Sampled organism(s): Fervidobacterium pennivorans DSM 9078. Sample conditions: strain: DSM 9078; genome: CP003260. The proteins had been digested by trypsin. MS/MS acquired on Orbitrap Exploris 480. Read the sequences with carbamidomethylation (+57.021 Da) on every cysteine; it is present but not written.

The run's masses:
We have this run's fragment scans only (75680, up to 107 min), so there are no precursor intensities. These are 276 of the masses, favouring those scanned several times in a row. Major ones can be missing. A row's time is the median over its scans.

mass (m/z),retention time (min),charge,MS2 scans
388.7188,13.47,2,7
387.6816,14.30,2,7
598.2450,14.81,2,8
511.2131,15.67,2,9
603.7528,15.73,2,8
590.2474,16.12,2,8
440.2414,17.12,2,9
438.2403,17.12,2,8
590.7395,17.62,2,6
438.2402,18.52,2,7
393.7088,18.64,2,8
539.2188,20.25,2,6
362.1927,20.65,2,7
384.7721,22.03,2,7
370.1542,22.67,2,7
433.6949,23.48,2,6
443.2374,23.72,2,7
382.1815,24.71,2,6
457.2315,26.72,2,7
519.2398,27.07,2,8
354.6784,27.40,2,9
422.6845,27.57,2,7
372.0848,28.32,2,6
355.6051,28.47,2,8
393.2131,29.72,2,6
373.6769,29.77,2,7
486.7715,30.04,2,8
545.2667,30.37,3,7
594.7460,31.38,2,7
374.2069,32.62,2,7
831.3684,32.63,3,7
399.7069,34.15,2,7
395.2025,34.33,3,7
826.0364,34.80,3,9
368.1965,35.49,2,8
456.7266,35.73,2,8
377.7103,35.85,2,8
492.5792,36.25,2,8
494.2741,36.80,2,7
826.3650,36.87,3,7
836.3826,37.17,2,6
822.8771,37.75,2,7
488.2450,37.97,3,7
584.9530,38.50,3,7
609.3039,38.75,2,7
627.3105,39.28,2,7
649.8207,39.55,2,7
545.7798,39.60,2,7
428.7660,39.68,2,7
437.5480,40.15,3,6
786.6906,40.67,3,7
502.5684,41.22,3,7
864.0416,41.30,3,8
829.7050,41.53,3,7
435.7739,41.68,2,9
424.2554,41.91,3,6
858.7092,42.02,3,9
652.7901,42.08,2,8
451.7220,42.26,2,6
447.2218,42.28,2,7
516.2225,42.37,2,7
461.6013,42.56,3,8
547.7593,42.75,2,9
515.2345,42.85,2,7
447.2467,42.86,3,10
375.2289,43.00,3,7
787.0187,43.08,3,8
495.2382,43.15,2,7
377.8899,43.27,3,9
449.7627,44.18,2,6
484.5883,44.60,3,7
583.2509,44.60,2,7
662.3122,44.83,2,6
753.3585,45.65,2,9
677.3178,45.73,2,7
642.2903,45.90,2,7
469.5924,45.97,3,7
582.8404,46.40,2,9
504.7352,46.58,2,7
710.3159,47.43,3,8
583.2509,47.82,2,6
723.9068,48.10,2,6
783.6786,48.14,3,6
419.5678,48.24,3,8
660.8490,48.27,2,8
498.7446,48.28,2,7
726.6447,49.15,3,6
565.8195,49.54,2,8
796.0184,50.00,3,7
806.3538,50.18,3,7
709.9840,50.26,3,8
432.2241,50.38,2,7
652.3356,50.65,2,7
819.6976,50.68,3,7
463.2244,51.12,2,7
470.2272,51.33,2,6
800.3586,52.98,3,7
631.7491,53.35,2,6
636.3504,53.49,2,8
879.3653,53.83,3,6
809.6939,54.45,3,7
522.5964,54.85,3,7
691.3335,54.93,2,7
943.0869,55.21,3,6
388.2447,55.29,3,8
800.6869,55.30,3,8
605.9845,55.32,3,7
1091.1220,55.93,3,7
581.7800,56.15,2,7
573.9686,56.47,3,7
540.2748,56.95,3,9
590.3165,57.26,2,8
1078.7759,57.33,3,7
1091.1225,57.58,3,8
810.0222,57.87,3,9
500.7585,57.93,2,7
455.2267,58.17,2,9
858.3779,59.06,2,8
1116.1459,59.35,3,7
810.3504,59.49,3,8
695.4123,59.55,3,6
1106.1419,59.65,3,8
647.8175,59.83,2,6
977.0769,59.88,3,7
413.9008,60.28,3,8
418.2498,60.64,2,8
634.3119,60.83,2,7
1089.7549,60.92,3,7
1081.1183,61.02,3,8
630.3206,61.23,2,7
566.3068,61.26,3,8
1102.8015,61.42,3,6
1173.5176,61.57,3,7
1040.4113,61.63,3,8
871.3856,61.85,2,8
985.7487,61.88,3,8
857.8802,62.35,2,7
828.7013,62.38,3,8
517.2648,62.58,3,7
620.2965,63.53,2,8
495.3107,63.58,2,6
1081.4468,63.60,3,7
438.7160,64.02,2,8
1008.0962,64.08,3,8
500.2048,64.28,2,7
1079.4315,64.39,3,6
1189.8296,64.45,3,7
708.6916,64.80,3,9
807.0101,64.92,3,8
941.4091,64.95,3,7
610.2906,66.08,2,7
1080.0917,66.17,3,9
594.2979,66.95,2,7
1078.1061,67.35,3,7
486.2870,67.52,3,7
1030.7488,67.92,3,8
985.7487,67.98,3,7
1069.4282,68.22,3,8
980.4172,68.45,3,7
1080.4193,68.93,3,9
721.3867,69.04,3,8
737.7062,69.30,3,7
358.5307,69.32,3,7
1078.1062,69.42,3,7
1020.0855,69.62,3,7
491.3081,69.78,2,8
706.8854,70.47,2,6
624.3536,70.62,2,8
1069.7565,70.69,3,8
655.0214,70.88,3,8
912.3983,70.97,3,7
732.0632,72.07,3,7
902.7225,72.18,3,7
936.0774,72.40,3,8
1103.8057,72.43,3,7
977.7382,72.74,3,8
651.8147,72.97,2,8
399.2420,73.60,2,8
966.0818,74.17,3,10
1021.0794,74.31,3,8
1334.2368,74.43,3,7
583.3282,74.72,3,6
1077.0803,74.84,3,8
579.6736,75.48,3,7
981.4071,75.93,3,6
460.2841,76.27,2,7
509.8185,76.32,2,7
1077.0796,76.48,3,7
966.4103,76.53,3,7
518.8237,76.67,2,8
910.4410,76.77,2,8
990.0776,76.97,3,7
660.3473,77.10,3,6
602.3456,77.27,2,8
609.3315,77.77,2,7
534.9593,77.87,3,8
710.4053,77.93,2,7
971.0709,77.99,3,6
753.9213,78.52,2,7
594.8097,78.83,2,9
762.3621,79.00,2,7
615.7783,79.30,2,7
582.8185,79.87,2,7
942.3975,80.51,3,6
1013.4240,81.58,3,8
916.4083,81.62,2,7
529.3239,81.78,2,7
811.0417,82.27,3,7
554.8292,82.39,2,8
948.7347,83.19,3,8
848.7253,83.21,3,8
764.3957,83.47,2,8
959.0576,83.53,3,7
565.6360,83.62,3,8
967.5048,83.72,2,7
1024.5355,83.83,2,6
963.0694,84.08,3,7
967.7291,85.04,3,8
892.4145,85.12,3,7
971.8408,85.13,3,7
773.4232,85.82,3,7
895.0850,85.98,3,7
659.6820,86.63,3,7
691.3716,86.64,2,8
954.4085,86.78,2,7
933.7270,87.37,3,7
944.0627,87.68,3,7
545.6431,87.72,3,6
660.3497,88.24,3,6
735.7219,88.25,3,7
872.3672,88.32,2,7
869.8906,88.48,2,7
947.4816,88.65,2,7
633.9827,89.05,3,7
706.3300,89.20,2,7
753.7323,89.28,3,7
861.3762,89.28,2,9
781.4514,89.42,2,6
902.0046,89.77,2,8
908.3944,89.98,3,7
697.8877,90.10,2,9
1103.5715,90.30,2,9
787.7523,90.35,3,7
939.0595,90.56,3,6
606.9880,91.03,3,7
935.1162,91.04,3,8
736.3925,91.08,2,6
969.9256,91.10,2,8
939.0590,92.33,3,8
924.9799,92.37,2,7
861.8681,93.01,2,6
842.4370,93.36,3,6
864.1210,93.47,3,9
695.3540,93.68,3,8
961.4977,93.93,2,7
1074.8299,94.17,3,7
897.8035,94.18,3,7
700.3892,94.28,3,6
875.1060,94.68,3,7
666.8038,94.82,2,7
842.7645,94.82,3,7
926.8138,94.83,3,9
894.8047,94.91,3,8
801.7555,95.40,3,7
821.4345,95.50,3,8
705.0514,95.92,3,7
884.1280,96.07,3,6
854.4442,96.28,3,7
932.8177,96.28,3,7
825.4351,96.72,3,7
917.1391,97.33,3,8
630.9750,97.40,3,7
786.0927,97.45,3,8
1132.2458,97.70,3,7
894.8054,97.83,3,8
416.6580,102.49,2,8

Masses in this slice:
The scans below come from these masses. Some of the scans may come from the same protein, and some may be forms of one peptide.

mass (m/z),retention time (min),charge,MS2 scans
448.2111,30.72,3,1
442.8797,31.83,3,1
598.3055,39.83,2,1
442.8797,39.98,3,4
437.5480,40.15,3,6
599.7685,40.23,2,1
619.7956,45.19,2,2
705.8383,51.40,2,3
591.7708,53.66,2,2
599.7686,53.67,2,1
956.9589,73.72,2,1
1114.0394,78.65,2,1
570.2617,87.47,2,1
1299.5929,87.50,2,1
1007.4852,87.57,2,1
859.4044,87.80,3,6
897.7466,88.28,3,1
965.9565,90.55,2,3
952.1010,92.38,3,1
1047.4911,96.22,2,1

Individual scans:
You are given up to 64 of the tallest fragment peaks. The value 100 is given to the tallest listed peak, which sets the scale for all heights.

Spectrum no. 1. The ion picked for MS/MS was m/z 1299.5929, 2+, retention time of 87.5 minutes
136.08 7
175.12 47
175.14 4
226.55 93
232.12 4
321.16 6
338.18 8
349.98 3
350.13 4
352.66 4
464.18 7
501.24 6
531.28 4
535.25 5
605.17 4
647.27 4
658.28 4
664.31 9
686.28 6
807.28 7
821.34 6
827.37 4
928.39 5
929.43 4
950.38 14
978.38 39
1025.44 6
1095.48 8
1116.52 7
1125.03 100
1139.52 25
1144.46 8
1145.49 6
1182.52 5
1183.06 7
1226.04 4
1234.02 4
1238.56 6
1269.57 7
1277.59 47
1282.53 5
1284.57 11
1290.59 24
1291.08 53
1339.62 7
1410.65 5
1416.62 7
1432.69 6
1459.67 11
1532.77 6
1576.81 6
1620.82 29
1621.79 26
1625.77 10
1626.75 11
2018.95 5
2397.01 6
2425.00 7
Fragment matches: y1 = 175.12, y2 = 338.18, y3 = 501.24, y4 = 664.31, y8 = 1139.52, y9 = 1238.56, y10 = 1339.62, y11 = 1410.65, y13 = 1620.82, y18^2 = 1125.03, y19^2 = 1182.52, b3 = 350.13, b4 = 464.18, b7 = 827.37, b8 = 978.38, b13 = 1459.67, y2-17 = 321.16, y7-17 = 1025.44, y16-17 = 2018.95, y18-17^2 = 1116.52, b6-17 = 647.27, a8 = 950.38, prec-18^2 = 1290.59, prec-17^2 = 1291.08, immonium Y = 136.08
Best match: SFDNVTYEPIATVPNTYYYYR + a sodium ion in place of a proton (+21.982 Da) (site open) (prob. 0.90)

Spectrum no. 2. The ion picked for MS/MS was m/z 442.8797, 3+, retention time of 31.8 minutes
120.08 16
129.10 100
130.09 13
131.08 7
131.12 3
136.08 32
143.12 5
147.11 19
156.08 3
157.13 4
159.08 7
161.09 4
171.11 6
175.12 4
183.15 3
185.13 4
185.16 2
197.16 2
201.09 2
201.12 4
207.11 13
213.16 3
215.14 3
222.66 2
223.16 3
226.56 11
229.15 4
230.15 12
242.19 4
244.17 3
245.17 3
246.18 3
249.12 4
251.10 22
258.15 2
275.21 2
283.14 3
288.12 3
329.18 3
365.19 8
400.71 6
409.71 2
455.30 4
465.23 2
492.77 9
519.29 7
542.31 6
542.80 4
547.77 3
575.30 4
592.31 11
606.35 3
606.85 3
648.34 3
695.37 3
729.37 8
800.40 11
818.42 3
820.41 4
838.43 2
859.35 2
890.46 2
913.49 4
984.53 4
Fragment matches: y1 = 147.11, y2 = 275.21, y4 = 519.29, y5 = 648.34, y7 = 890.46, y1-18 = 129.10, y1-17 = 130.09, y4-64 = 455.30, a2 = 251.10, SAE internal = 288.12, immonium Y = 136.08
Best match: DYSAELEPM(+15.99)KK (prob. 0.99)
Apparently also in the isolation window: LKVAIAHGMASVK, charge 3, m/z 442.26; its peaks: b2 = 242.19, y2 = 246.18, y6 = 592.31, y7 = 729.37, y8 = 800.40, y9 = 913.49, y10 = 984.53

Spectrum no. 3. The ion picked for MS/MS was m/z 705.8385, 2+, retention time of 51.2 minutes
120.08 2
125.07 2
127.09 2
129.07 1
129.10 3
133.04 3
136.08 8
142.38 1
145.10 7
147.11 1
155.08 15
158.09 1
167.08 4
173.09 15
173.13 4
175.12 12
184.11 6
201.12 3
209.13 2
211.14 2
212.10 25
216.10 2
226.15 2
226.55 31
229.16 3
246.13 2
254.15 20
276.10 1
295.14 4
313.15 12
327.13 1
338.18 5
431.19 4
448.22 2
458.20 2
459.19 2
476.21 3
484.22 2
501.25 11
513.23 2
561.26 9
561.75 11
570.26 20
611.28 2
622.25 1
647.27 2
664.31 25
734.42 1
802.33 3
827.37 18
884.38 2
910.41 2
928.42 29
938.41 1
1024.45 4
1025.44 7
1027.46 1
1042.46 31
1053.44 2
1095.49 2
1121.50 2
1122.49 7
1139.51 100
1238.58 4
Against scan 1, the neutral mass is about 1187.51 Da lighter. Recurring here: that scan's y1, y2, y3, y4, y8 and y9.
Fragment matches: y1 = 175.12, y2 = 338.18, y3 = 501.25, y4 = 664.31, y5 = 827.37, y6 = 928.42, y7 = 1042.46, y8 = 1139.51, y8^2 = 570.26, y9 = 1238.58, b2 = 173.09, y1-17 = 158.09, y3-17 = 484.22, y4-17 = 647.27, y7-18 = 1024.45, y7-17 = 1025.44, y8-18 = 1121.50, y8-17 = 1122.49, y8-18^2 = 561.26, y8-17^2 = 561.75, y9-17^2 = 611.28, b2-18 = 155.08, b3-18 = 254.15, a2 = 145.10, TV-28 internal = 173.13, PN-28 internal = 184.11, TV internal = 201.12, PN internal = 212.10, NT internal = 216.10, PNT-18 internal = 295.14, PNT internal = 313.15, YY internal = 327.13, PNTY internal = 476.21, immonium Y = 136.08
Best match: ATVPNTYYYYR (prob. 0.99)

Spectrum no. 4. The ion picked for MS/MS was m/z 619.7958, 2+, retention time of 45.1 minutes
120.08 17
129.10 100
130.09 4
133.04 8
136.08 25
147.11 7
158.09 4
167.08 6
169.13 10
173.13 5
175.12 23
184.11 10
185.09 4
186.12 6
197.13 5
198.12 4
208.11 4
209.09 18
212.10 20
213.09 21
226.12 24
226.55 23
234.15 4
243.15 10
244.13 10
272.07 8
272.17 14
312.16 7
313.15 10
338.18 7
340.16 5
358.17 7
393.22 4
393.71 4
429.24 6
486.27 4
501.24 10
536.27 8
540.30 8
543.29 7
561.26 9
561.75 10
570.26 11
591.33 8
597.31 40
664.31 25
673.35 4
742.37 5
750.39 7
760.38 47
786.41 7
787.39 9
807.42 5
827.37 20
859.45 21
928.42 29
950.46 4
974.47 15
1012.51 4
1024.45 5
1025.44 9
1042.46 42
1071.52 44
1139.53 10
Compared with scan 3, this peptide measures about 172.09 Da lighter. The peaks in common include that scan's y1, y2, y3, y4, y5, y6, y7 and y8^2.
Fragment matches: y1 = 175.12, y2 = 338.18, y3 = 501.24, y4 = 664.31, y5 = 827.37, y6 = 928.42, y7 = 1042.46, y8^2 = 570.26, b2 = 197.13, y1-17 = 158.09, y7-18 = 1024.45, y7-17 = 1025.44, y8-18^2 = 561.26, y8-17^2 = 561.75, a2 = 169.13, PNT internal = 313.15, immonium Y = 136.08
Best match: VPNTYYYYR (prob. 0.99)

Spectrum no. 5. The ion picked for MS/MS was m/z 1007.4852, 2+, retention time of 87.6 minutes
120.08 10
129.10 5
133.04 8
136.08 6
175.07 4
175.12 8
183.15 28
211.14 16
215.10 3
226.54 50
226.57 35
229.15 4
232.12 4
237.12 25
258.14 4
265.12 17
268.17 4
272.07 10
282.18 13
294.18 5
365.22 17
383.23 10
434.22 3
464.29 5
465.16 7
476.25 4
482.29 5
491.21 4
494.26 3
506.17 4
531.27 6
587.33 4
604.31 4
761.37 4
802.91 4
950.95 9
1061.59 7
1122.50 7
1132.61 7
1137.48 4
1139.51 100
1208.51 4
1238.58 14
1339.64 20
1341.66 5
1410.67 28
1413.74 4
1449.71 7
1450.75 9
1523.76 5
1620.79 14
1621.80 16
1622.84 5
Relative to scan 3, this peptide measures about 603.29 Da heavier. Recurring here: scan 3's y1, y8 and y9.
Fragment matches: y1 = 175.12, y8 = 1139.51, y9 = 1238.58, y10 = 1339.64, y11 = 1410.67, y12 = 1523.76, y13 = 1620.79, b2 = 265.12, b4 = 491.21, y8-17 = 1122.50, a2 = 237.12, PI-28 internal = 183.15, PI internal = 211.14, PIA internal = 282.18, PIAT internal = 383.23, immonium Y = 136.08, y13 M+1 = 1621.80
Best match: TYEPIATVPNTYYYYR (prob. 0.99)

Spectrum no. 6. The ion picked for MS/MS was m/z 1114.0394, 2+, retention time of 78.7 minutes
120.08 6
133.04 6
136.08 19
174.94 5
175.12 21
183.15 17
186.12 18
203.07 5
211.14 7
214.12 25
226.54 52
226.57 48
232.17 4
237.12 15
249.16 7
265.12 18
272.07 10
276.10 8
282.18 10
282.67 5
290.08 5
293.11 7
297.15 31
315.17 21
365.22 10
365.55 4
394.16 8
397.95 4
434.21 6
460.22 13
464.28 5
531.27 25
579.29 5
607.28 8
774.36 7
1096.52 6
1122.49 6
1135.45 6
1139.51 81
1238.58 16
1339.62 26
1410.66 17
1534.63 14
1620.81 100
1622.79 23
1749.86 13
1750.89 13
Relative to scan 5, this peptide measures about 213.11 Da heavier. Shared peaks include scan 5's y1, y8, y9, y10, y11 and y13.
Fragment matches: y1 = 175.12, y8 = 1139.51, y9 = 1238.58, y10 = 1339.62, y11 = 1410.66, y13 = 1620.81, y14 = 1749.86, b2 = 214.12, b3 = 315.17, b5 = 607.28, y8-17 = 1122.49, b3-18 = 297.15, b4-18 = 460.22, a2 = 186.12, PI-28 internal = 183.15, PI internal = 211.14, TY-28 internal = 237.12, TY internal = 265.12, PIA internal = 282.18, YE internal = 293.11, TYE internal = 394.16, immonium Y = 136.08
Best match: NVTYEPIATVPNTYYYYR (prob. 0.99)

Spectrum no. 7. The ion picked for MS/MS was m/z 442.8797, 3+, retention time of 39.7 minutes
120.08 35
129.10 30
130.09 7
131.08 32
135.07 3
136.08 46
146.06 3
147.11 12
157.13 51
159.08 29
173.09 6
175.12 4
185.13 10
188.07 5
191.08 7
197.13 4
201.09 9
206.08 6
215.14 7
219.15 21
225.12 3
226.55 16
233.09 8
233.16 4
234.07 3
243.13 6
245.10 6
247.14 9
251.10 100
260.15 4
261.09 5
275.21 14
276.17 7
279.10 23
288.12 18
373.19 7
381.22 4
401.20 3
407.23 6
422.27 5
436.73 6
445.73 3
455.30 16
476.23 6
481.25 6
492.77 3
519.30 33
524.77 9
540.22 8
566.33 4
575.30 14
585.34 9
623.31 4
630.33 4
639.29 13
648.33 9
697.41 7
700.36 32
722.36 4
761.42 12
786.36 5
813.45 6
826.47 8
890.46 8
Same precursor as scan 2, but 8 min later. The peaks in common include that scan's y1, y2, y4, y5 and y7.
Fragment matches: y1 = 147.11, y2 = 275.21, y4 = 519.30, y4^2 = 260.15, y5 = 648.33, y6 = 761.42, y6^2 = 381.22, y7 = 890.46, y7^2 = 445.73, y8^2 = 481.25, y9^2 = 524.77, b2 = 279.10, y1-18 = 129.10, y1-17 = 130.09, y4-64 = 455.30, y5-18 = 630.33, y7-64 = 826.47, y7-18^2 = 436.73, y9-64^2 = 492.77, b2-18 = 261.09, a2 = 251.10, SAE internal = 288.12, PM(+15.99)K internal = 373.19, SAEL internal = 401.20, immonium Y = 136.08
Best match: DYSAELEPM(+15.99)KK (prob. 0.99)

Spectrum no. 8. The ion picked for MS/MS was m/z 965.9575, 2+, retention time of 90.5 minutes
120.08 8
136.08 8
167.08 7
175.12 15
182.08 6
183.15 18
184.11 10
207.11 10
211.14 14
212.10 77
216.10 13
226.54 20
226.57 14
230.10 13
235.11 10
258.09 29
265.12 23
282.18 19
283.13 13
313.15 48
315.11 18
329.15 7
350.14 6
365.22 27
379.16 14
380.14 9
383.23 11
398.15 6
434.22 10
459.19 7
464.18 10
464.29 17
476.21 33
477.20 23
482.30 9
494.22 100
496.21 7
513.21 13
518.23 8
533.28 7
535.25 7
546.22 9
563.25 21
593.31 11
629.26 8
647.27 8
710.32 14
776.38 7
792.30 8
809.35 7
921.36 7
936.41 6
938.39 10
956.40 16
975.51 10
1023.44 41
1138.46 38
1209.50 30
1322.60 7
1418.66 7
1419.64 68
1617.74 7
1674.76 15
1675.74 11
Fragment matches: y1 = 182.08, y2 = 283.13, y4 = 494.22, y9 = 975.51, b2 = 235.11, b3 = 350.14, b4 = 464.18, b5 = 563.25, b8 = 956.40, y2-18 = 265.12, y3-18 = 379.16, y3-17 = 380.14, y4-18 = 476.21, y4-17 = 477.20, b5-17 = 546.22, b6-17 = 647.27, b7-18 = 809.35, b8-18 = 938.39, a2 = 207.11, a5 = 535.25, PIA internal = 282.18, PNT internal = 313.15, DNV internal = 329.15, PIAT internal = 383.23, PIATV internal = 482.30, immonium F = 120.08, immonium Y = 136.08
Best match: SFDNVTYEPIATVPNTY (prob. 0.99)

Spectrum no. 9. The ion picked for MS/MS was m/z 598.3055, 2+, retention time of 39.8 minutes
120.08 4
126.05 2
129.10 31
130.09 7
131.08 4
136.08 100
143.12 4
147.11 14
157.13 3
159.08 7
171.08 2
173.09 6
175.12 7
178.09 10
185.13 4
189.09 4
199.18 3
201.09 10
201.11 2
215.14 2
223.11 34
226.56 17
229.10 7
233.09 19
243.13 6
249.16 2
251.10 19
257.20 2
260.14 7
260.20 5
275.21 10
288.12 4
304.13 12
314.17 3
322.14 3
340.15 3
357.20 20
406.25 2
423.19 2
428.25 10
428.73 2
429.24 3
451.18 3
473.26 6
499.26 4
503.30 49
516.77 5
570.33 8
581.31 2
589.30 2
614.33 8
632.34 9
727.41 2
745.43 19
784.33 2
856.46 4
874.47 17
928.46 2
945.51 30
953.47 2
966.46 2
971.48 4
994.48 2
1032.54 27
Fragment matches: y1 = 147.11, y2 = 275.21, y3 = 406.25, y4 = 503.30, y5 = 632.34, y6 = 745.43, y7 = 874.47, y8 = 945.51, y8^2 = 473.26, y9 = 1032.54, y9^2 = 516.77, b2 = 251.10, b3 = 322.14, b4 = 451.18, y1-18 = 129.10, y1-17 = 130.09, y2-18 = 257.20, y5-18 = 614.33, y6-18 = 727.41, y7-18 = 856.46, y7-18^2 = 428.73, b2-18 = 233.09, b3-18 = 304.13, a2 = 223.11, a4 = 423.19, prec-18^2 = 589.30, SA-28 internal = 131.08, SA internal = 159.08, AE-28 internal = 173.09, AE internal = 201.09, PM-28 internal = 201.11, EL-28 internal = 215.14, PM internal = 229.10, EL internal = 243.13, MK internal = 260.14, SAE internal = 288.12, AEL internal = 314.17, PMK internal = 357.20, immonium Y = 136.08
Best match: YSAELEPMKK (prob. 0.99)

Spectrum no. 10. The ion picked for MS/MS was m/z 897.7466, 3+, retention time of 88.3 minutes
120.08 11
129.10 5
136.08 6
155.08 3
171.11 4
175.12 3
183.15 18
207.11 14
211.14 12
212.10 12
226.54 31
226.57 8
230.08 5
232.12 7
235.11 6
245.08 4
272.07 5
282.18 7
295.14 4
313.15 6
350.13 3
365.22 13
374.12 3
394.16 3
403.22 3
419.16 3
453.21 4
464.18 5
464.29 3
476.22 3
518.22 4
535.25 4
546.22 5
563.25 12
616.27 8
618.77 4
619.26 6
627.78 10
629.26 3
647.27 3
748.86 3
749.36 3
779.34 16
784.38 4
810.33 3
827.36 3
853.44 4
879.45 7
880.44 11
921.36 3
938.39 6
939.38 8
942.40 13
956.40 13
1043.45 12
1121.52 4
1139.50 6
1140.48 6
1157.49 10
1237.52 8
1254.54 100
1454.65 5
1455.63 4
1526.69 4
Against scan 8, the neutral mass is about 760.32 Da heavier. Recurring here: that scan's b2, b3, b4, b5 and b8. Moved by the same mass: scan 8's y1 to 942.40 (y6 here), y2 to 1043.45 (y7 here), y4 to 1254.54 (y9 here).
Fragment matches: y3 = 453.21, y4 = 616.27, y5 = 779.34, y6 = 942.40, y7 = 1043.45, y8 = 1157.49, y9 = 1254.54, y9^2 = 627.78, y11 = 1454.65, b2 = 235.11, b3 = 350.13, b4 = 464.18, b5 = 563.25, b7 = 827.36, b8 = 956.40, y8-18 = 1139.50, y8-17 = 1140.48, y9-17 = 1237.52, y9-18^2 = 618.77, y9-17^2 = 619.26, b5-17 = 546.22, b6-17 = 647.27, b7-17 = 810.33, b8-18 = 938.39, b8-17 = 939.38, a2 = 207.11, a5 = 535.25, PI-28 internal = 183.15, PI internal = 211.14, PN internal = 212.10, DN internal = 230.08, PIA internal = 282.18, PNT-18 internal = 295.14, PNT internal = 313.15, TYE internal = 394.16, immonium F = 120.08, immonium Y = 136.08
Best match: SFDNVTYEPIATVPNTYYYYRD (prob. 0.99)

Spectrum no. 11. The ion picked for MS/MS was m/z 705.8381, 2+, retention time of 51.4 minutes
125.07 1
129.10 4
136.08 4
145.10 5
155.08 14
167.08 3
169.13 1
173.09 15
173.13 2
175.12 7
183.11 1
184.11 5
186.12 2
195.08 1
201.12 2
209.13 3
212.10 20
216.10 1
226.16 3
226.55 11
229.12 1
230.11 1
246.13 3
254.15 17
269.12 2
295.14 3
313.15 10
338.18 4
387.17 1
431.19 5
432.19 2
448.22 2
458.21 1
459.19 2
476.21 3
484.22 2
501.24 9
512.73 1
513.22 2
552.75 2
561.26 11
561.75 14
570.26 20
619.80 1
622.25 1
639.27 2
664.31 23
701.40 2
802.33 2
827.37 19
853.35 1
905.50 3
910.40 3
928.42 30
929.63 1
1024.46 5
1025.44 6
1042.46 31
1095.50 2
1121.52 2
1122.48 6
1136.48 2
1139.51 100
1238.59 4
The same precursor as scan 3 and at about the same time. Shared peaks include scan 3's y3, y4, y5, y6, y7, y8, y8^2 and y9.
Fragment matches: y1 = 175.12, y2 = 338.18, y3 = 501.24, y4 = 664.31, y5 = 827.37, y6 = 928.42, y7 = 1042.46, y8 = 1139.51, y8^2 = 570.26, y9 = 1238.59, y9^2 = 619.80, b2 = 173.09, y3-17 = 484.22, y6-18 = 910.40, y7-18 = 1024.46, y7-17 = 1025.44, y7-18^2 = 512.73, y7-17^2 = 513.22, y8-17 = 1122.48, y8-18^2 = 561.26, y8-17^2 = 561.75, b2-18 = 155.08, b3-18 = 254.15, a2 = 145.10, TV-28 internal = 173.13, TV-18 internal = 183.11, PN-28 internal = 184.11, TV internal = 201.12, PN internal = 212.10, NT internal = 216.10, PNT-18 internal = 295.14, PNT internal = 313.15, PNTY internal = 476.21, immonium Y = 136.08
Best match: ATVPNTYYYYR (prob. 0.99)

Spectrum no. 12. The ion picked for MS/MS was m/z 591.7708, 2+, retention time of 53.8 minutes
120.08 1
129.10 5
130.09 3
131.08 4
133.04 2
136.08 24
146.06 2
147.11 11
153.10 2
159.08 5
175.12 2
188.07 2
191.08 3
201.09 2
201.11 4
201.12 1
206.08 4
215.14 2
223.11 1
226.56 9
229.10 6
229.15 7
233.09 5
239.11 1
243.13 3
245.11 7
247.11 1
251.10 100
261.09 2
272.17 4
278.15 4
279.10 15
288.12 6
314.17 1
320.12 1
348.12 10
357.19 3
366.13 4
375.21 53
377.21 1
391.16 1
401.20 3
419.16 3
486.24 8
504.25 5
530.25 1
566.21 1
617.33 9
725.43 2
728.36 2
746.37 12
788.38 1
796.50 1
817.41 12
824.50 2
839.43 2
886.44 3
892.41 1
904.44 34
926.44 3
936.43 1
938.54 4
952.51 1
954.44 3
Against scan 2, the neutral mass is about 144.09 Da lighter. Recurring here: scan 2's y1. Shifted by that mass: scan 2's y4 to 375.21 (y3 here), y5 to 504.25 (y4 here), y7 to 746.37 (y6 here).
Fragment matches: y1 = 147.11, y2 = 278.15, y3 = 375.21, y4 = 504.25, y5 = 617.33, y6 = 746.37, y7 = 817.41, y8 = 904.44, b2 = 279.10, b3 = 366.13, b5 = 566.21, y1-18 = 129.10, y1-17 = 130.09, y3-18 = 357.19, y4-18 = 486.24, y6-18 = 728.36, y8-18 = 886.44, b2-18 = 261.09, b3-18 = 348.12, b4-18 = 419.16, a2 = 251.10, SA-28 internal = 131.08, SA internal = 159.08, AE internal = 201.09, PM-28 internal = 201.11, EL-28 internal = 215.14, PM internal = 229.10, EL internal = 243.13, SAE internal = 288.12, AEL internal = 314.17, SAEL internal = 401.20, immonium Y = 136.08
Best match: DYSAELEPMK (prob. 0.99)

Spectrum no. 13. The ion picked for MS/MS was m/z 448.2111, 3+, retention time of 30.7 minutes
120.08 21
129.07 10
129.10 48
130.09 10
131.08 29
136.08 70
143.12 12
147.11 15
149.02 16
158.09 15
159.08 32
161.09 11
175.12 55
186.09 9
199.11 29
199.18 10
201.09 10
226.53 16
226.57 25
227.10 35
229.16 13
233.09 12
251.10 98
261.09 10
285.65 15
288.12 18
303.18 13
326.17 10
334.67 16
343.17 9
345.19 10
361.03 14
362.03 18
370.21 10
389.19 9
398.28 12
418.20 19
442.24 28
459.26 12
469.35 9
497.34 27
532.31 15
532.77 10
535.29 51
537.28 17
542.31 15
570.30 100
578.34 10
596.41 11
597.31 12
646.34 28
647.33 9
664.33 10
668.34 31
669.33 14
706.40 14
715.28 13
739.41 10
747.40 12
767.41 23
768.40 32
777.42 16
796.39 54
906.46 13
Against scan 2, this peptide measures about 15.99 Da heavier. The peaks in common include that scan's y1. Moved by the same mass: that scan's y4 to 535.29, y5 to 664.33, y7 to 906.46.
Fragment matches: y1 = 147.11, y4 = 535.29, y5 = 664.33, y6 = 777.42, y7 = 906.46, y9^2 = 532.77, y1-18 = 129.10, y1-17 = 130.09, b2-18 = 261.09, a2 = 251.10, SAE internal = 288.12, PM(+31.99)K internal = 389.19, immonium Y = 136.08
Best match: DYSAELEPM(+31.99)KK (prob. 0.75)

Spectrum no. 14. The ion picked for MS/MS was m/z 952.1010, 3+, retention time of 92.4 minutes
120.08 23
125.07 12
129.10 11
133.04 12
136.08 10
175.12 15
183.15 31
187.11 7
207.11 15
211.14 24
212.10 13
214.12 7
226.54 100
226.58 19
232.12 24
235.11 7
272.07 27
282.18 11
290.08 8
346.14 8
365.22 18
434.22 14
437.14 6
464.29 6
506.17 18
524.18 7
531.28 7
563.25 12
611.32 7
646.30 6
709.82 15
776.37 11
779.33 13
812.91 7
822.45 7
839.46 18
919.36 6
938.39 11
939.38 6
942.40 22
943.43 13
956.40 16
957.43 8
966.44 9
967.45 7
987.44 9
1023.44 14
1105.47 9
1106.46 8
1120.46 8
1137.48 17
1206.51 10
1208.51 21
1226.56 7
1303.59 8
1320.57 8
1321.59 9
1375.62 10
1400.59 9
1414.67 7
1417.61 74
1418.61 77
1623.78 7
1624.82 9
Against scan 10, the neutral mass is about 163.06 Da heavier. Recurring here: scan 10's b2, b5 and b8. Shifted by that mass: scan 10's y4 to 779.33 (y5 here), y5 to 942.40 (y6 here), y6 to 1105.47 (y7 here), y7 to 1206.51 (y8 here), y8 to 1320.57 (y9 here).
Fragment matches: y5 = 779.33, y6 = 942.40, y7 = 1105.47, y8 = 1206.51, y9 = 1320.57, y10 = 1417.61, b2 = 235.11, b5 = 563.25, b8 = 956.40, y10-17 = 1400.59, y22-17^2 = 1375.62, b8-18 = 938.39, b8-17 = 939.38, b12-17 = 1321.59, a2 = 207.11, PIA internal = 282.18, immonium F = 120.08, immonium Y = 136.08, y10 M+1 = 1418.61
Best match: SFDNVTYEPIATVPNTYYYYRDY (prob. 0.90)

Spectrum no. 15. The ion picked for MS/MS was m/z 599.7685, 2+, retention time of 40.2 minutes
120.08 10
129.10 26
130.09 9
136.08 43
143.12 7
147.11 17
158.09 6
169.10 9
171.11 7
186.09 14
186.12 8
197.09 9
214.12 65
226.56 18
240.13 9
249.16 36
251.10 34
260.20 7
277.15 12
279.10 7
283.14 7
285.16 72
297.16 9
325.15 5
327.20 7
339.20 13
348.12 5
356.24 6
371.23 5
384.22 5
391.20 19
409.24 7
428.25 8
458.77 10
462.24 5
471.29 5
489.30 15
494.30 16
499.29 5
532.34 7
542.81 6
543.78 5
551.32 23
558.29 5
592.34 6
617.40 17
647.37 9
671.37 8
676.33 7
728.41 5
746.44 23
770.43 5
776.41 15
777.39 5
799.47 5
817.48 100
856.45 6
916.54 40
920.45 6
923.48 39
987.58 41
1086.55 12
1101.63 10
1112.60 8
Against scan 12, this peptide measures about 16.00 Da heavier. The peaks in common include that scan's b2 and y1. Moved by the same mass: scan 12's y3 to 391.20, y8 to 920.45.
Fragment matches: y1 = 147.11, y3 = 391.20, y8 = 920.45, b2 = 279.10, y1-18 = 129.10, y1-17 = 130.09, y3-64 = 327.20, b3-18 = 348.12, a2 = 251.10, immonium Y = 136.08
Best match: DYSAELEPM(+15.99)K (prob. 0.90)

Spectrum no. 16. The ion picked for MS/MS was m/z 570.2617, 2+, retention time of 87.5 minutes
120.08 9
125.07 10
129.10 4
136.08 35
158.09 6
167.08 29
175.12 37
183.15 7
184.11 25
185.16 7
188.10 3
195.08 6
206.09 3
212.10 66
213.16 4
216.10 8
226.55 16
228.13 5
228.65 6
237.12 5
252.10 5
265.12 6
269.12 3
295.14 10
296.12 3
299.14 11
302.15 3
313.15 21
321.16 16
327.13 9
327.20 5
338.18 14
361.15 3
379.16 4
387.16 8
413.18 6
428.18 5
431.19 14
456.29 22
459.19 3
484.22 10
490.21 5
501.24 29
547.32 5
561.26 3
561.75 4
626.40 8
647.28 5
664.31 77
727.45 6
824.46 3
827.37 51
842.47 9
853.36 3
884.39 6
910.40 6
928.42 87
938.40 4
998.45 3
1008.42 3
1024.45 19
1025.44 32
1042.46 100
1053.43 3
Against scan 4, this peptide measures about 99.07 Da lighter. Shared peaks include scan 4's y1, y2, y3, y4, y5, y6 and y7.
Fragment matches: y1 = 175.12, y2 = 338.18, y3 = 501.24, y4 = 664.31, y5 = 827.37, y6 = 928.42, y7 = 1042.46, b2 = 212.10, b3 = 313.15, y1-17 = 158.09, y2-17 = 321.16, y3-17 = 484.22, y4-17 = 647.28, y6-18 = 910.40, y7-18 = 1024.45, y7-17 = 1025.44, b2-17 = 195.08, b3-18 = 295.14, b3-17 = 296.12, a2 = 184.11, prec-18^2 = 561.26, prec-17^2 = 561.75, NT-28 internal = 188.10, NT internal = 216.10, TY-28 internal = 237.12, TY internal = 265.12, YY-28 internal = 299.14, YY internal = 327.13, NTY-18 internal = 361.15, NTY internal = 379.16, TYY internal = 428.18, immonium Y = 136.08
Best match: PNTYYYYR (prob. 0.99)

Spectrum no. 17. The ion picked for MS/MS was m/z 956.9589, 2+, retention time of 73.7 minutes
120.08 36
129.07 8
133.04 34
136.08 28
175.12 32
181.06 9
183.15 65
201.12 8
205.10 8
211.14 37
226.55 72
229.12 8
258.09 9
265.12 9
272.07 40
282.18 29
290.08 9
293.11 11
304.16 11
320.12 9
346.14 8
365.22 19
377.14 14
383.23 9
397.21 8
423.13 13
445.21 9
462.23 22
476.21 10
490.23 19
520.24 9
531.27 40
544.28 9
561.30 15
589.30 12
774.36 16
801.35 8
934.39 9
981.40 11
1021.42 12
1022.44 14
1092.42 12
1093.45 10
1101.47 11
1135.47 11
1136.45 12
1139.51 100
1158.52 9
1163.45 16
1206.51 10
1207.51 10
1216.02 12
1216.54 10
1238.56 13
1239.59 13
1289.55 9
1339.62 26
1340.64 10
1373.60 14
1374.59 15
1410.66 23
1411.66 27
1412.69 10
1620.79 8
Relative to scan 5, this peptide measures about 101.05 Da lighter. Recurring here: that scan's y1, y8, y9, y10, y11 and y13.
Fragment matches: y1 = 175.12, y8 = 1139.51, y9 = 1238.56, y10 = 1339.62, y11 = 1410.66, y13 = 1620.79, b2 = 293.11, b12 = 1412.69, a2 = 265.12, PIA internal = 282.18, PIAT internal = 383.23, PNTY internal = 476.21, immonium Y = 136.08, y11 M+1 = 1411.66
Best match: YEPIATVPNTYYYYR (prob. 0.99)

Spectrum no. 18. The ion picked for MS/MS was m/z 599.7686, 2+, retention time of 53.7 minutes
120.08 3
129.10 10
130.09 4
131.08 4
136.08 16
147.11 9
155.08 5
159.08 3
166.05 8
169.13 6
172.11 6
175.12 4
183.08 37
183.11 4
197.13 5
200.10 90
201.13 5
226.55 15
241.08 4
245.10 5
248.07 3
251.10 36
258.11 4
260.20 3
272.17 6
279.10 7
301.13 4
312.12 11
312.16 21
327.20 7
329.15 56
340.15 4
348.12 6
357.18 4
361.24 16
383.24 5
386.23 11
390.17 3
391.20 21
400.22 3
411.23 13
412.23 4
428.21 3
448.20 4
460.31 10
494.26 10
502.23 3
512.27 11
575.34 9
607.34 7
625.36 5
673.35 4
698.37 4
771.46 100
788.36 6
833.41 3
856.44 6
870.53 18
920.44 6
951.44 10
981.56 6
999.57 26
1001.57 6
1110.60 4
Same precursor as scan 15, but 13 min later. The peaks in common include scan 15's b2, y1, y3 and y8.
Fragment matches: y1 = 147.11, y3 = 391.20, y7 = 833.41, y8 = 920.44, b2 = 279.10, y1-18 = 129.10, y1-17 = 130.09, y3-64 = 327.20, y4-18 = 502.23, y6-64 = 698.37, y8-64 = 856.44, b3-18 = 348.12, a2 = 251.10, immonium Y = 136.08
Best match: DYSAELEPM(+15.99)K (prob. 0.90)

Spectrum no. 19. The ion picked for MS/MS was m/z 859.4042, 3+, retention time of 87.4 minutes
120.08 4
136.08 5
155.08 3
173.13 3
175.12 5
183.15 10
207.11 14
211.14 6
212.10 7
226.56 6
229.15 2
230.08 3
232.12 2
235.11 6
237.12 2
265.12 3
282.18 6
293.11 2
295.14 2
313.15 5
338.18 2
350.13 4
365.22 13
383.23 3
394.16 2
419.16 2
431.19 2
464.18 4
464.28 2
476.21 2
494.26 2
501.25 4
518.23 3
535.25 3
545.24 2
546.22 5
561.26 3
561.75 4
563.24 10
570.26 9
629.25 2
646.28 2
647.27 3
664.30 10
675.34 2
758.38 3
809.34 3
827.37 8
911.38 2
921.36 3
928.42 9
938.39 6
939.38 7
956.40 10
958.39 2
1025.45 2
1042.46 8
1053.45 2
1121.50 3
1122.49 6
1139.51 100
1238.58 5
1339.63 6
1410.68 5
Compared with scan 1, this peptide measures about 21.98 Da lighter. Shared peaks include that scan's b3, b4, y1, y2, y3, y8, y9 and y10. Moved by the same mass: that scan's b8 to 956.40.
Fragment matches: y1 = 175.12, y2 = 338.18, y3 = 501.25, y6 = 928.42, y7 = 1042.46, y8 = 1139.51, y8^2 = 570.26, y9 = 1238.58, y10 = 1339.63, y11 = 1410.68, b2 = 235.11, b3 = 350.13, b4 = 464.18, b5 = 563.24, b8 = 956.40, b9 = 1053.45, y8-18 = 1121.50, y8-17 = 1122.49, y8-18^2 = 561.26, b5-18 = 545.24, b5-17 = 546.22, b6-18 = 646.28, b6-17 = 647.27, b7-18 = 809.34, b8-18 = 938.39, b8-17 = 939.38, a2 = 207.11, a5 = 535.25, PI-28 internal = 183.15, PI internal = 211.14, PN internal = 212.10, DN internal = 230.08, TY-28 internal = 237.12, TY internal = 265.12, PIA internal = 282.18, YE internal = 293.11, PNT-18 internal = 295.14, PNT internal = 313.15, PIAT internal = 383.23, TYE internal = 394.16, FDNV internal = 476.21, immonium F = 120.08, immonium Y = 136.08, y8-18^2 M+1 = 561.75
Best match: SFDNVTYEPIATVPNTYYYYR (prob. 0.99)

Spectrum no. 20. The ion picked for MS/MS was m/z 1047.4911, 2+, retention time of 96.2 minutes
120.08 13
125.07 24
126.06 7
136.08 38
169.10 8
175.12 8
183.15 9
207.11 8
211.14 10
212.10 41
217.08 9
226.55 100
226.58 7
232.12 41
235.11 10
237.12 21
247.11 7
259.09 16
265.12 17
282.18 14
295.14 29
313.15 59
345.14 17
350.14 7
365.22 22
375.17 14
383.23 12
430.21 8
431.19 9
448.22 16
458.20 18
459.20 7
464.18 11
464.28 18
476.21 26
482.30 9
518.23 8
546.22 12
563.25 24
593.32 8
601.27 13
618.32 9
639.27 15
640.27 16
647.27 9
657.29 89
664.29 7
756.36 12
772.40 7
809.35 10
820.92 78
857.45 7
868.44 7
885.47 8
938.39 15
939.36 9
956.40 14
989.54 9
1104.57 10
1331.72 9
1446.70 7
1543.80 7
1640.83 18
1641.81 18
Relative to scan 8, the neutral mass is about 163.07 Da heavier. Shared peaks include that scan's b2, b3, b4, b5 and b8. Moved by the same mass: scan 8's y1 to 345.14 (y2 here), y4 to 657.29 (y5 here).
Fragment matches: y2 = 345.14, y5 = 657.29, y6 = 756.36, b2 = 235.11, b3 = 350.14, b4 = 464.18, b5 = 563.25, b6 = 664.29, b8 = 956.40, y5-18 = 639.27, y5-17 = 640.27, b5-17 = 546.22, b6-17 = 647.27, b7-18 = 809.35, b8-18 = 938.39, b8-17 = 939.36, a2 = 207.11, PIA internal = 282.18, PNT-18 internal = 295.14, PNT internal = 313.15, PIAT internal = 383.23, FDNV internal = 476.21, PIATV internal = 482.30, immonium F = 120.08, immonium Y = 136.08
Best match: SFDNVTYEPIATVPNTYY (prob. 0.99)

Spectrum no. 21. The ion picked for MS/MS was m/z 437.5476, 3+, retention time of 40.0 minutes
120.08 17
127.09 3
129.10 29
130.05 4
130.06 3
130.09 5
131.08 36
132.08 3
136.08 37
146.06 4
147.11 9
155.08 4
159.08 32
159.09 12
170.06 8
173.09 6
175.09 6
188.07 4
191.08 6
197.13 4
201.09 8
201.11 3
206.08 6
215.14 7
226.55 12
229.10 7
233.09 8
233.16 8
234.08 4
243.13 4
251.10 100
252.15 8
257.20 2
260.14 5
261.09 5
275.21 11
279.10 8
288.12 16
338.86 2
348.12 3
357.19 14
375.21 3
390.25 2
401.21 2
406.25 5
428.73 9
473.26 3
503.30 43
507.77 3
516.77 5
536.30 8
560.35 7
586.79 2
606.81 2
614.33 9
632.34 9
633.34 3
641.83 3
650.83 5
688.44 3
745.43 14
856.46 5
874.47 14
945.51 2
Against scan 2, this peptide measures about 16.00 Da lighter. Recurring here: scan 2's y1 and y2. Moved by the same mass: scan 2's y4 to 503.30, y5 to 632.34, y7 to 874.47.
Fragment matches: y1 = 147.11, y2 = 275.21, y3 = 406.25, y4 = 503.30, y4^2 = 252.15, y5 = 632.34, y6 = 745.43, y7 = 874.47, y8 = 945.51, y8^2 = 473.26, y9^2 = 516.77, b2 = 279.10, y1-18 = 129.10, y1-17 = 130.09, y2-18 = 257.20, y5-18 = 614.33, y7-18 = 856.46, y7-18^2 = 428.73, b2-18 = 261.09, b3-18 = 348.12, a2 = 251.10, SA-28 internal = 131.08, SA internal = 159.08, AE-28 internal = 173.09, AE internal = 201.09, PM-28 internal = 201.11, EL-28 internal = 215.14, PM internal = 229.10, EL internal = 243.13, MK internal = 260.14, SAE internal = 288.12, PMK internal = 357.19, immonium Y = 136.08
Best match: DYSAELEPMKK (prob. 0.99)

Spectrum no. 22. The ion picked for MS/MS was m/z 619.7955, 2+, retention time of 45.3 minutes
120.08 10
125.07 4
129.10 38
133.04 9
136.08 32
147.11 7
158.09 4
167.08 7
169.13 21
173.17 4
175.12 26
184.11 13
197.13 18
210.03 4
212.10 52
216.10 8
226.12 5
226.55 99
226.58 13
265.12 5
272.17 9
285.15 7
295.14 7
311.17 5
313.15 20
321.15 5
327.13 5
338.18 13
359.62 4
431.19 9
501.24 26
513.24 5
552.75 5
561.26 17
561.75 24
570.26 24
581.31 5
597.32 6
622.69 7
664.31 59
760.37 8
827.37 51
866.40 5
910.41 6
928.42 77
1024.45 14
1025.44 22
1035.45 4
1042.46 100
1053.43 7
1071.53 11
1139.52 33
The same precursor as scan 4 and at about the same time. Recurring here: that scan's y1, y2, y3, y4, y5, y6, y7 and y8^2.
Fragment matches: y1 = 175.12, y2 = 338.18, y3 = 501.24, y4 = 664.31, y5 = 827.37, y6 = 928.42, y7 = 1042.46, y8 = 1139.52, y8^2 = 570.26, b2 = 197.13, b3 = 311.17, y1-17 = 158.09, y2-17 = 321.15, y6-18 = 910.41, y7-18 = 1024.45, y7-17 = 1025.44, y8-18^2 = 561.26, y8-17^2 = 561.75, a2 = 169.13, PN-28 internal = 184.11, PN internal = 212.10, NT internal = 216.10, TY internal = 265.12, PNT-18 internal = 295.14, PNT internal = 313.15, YY internal = 327.13, immonium Y = 136.08
Best match: VPNTYYYYR (prob. 0.99)

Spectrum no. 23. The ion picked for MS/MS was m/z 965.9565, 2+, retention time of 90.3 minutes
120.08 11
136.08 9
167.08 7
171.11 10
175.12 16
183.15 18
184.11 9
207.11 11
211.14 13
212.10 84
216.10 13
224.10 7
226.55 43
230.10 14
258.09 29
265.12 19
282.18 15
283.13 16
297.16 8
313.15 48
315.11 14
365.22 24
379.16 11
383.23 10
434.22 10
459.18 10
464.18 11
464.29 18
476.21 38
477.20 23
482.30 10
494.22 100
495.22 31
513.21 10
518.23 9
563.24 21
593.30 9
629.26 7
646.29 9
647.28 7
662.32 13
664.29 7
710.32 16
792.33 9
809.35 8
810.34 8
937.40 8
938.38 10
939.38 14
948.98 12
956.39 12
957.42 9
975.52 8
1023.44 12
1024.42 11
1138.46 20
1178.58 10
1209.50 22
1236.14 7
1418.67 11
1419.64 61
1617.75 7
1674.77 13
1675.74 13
Same precursor as scan 8 and at about the same time. The peaks in common include scan 8's b4, b5, b8, y2, y4 and y9.
Fragment matches: y2 = 283.13, y4 = 494.22, y5 = 593.30, y9 = 975.52, b4 = 464.18, b5 = 563.24, b6 = 664.29, b8 = 956.39, y2-18 = 265.12, y3-18 = 379.16, y4-18 = 476.21, y4-17 = 477.20, b6-18 = 646.29, b6-17 = 647.28, b7-18 = 809.35, b7-17 = 810.34, b8-18 = 938.38, b8-17 = 939.38, a2 = 207.11, PIA internal = 282.18, PNT internal = 313.15, PIAT internal = 383.23, PIATV internal = 482.30, immonium F = 120.08, immonium Y = 136.08
Best match: SFDNVTYEPIATVPNTY (prob. 0.90)

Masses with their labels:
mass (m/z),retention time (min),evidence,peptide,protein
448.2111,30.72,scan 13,DYSAELEPM(+31.99)KK (uncertain),"Uncharacterized protein (H9UD27), if the peptide is right"
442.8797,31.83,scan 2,DYSAELEPM(+15.99)KK,Uncharacterized protein (H9UD27)
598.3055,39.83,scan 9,YSAELEPMKK,Uncharacterized protein (H9UD27)
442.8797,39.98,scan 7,DYSAELEPM(+15.99)KK,Uncharacterized protein (H9UD27)
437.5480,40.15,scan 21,DYSAELEPMKK,Uncharacterized protein (H9UD27)
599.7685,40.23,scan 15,DYSAELEPM(+15.99)K,Uncharacterized protein (H9UD27)
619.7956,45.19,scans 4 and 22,VPNTYYYYR,Uncharacterized protein (H9UD27)
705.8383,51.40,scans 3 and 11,ATVPNTYYYYR,Uncharacterized protein (H9UD27)
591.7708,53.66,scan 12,DYSAELEPMK,Uncharacterized protein (H9UD27)
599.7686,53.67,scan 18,DYSAELEPM(+15.99)K,Uncharacterized protein (H9UD27)
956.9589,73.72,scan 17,YEPIATVPNTYYYYR,Uncharacterized protein (H9UD27)
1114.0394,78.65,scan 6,NVTYEPIATVPNTYYYYR,Uncharacterized protein (H9UD27)
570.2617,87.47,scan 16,PNTYYYYR,Uncharacterized protein (H9UD27)
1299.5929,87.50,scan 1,"SFDNVTYEPIATVPNTYYYYR and a sodium ion in place of a proton (+21.982 Da), position not fixed by the fragments",Uncharacterized protein (H9UD27)
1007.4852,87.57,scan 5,TYEPIATVPNTYYYYR,Uncharacterized protein (H9UD27)
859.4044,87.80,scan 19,SFDNVTYEPIATVPNTYYYYR,Uncharacterized protein (H9UD27)
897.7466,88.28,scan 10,SFDNVTYEPIATVPNTYYYYRD,Uncharacterized protein (H9UD27)
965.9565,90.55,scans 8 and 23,SFDNVTYEPIATVPNTY,Uncharacterized protein (H9UD27)
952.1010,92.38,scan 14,SFDNVTYEPIATVPNTYYYYRDY,Uncharacterized protein (H9UD27)
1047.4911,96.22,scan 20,SFDNVTYEPIATVPNTYY,Uncharacterized protein (H9UD27)

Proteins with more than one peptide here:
- Scans 1, 2, 3, 4, 5, 6, 7, 8, 9, 10, 11, 12, 14, 15, 16, 17, 18, 19, 20, 21, 22 and 23: 14 peptides of Uncharacterized protein (Ferpe_1343, H9UD27). These scans cover residues 585-616 of its 804 residues. Scan 13 may belong here too.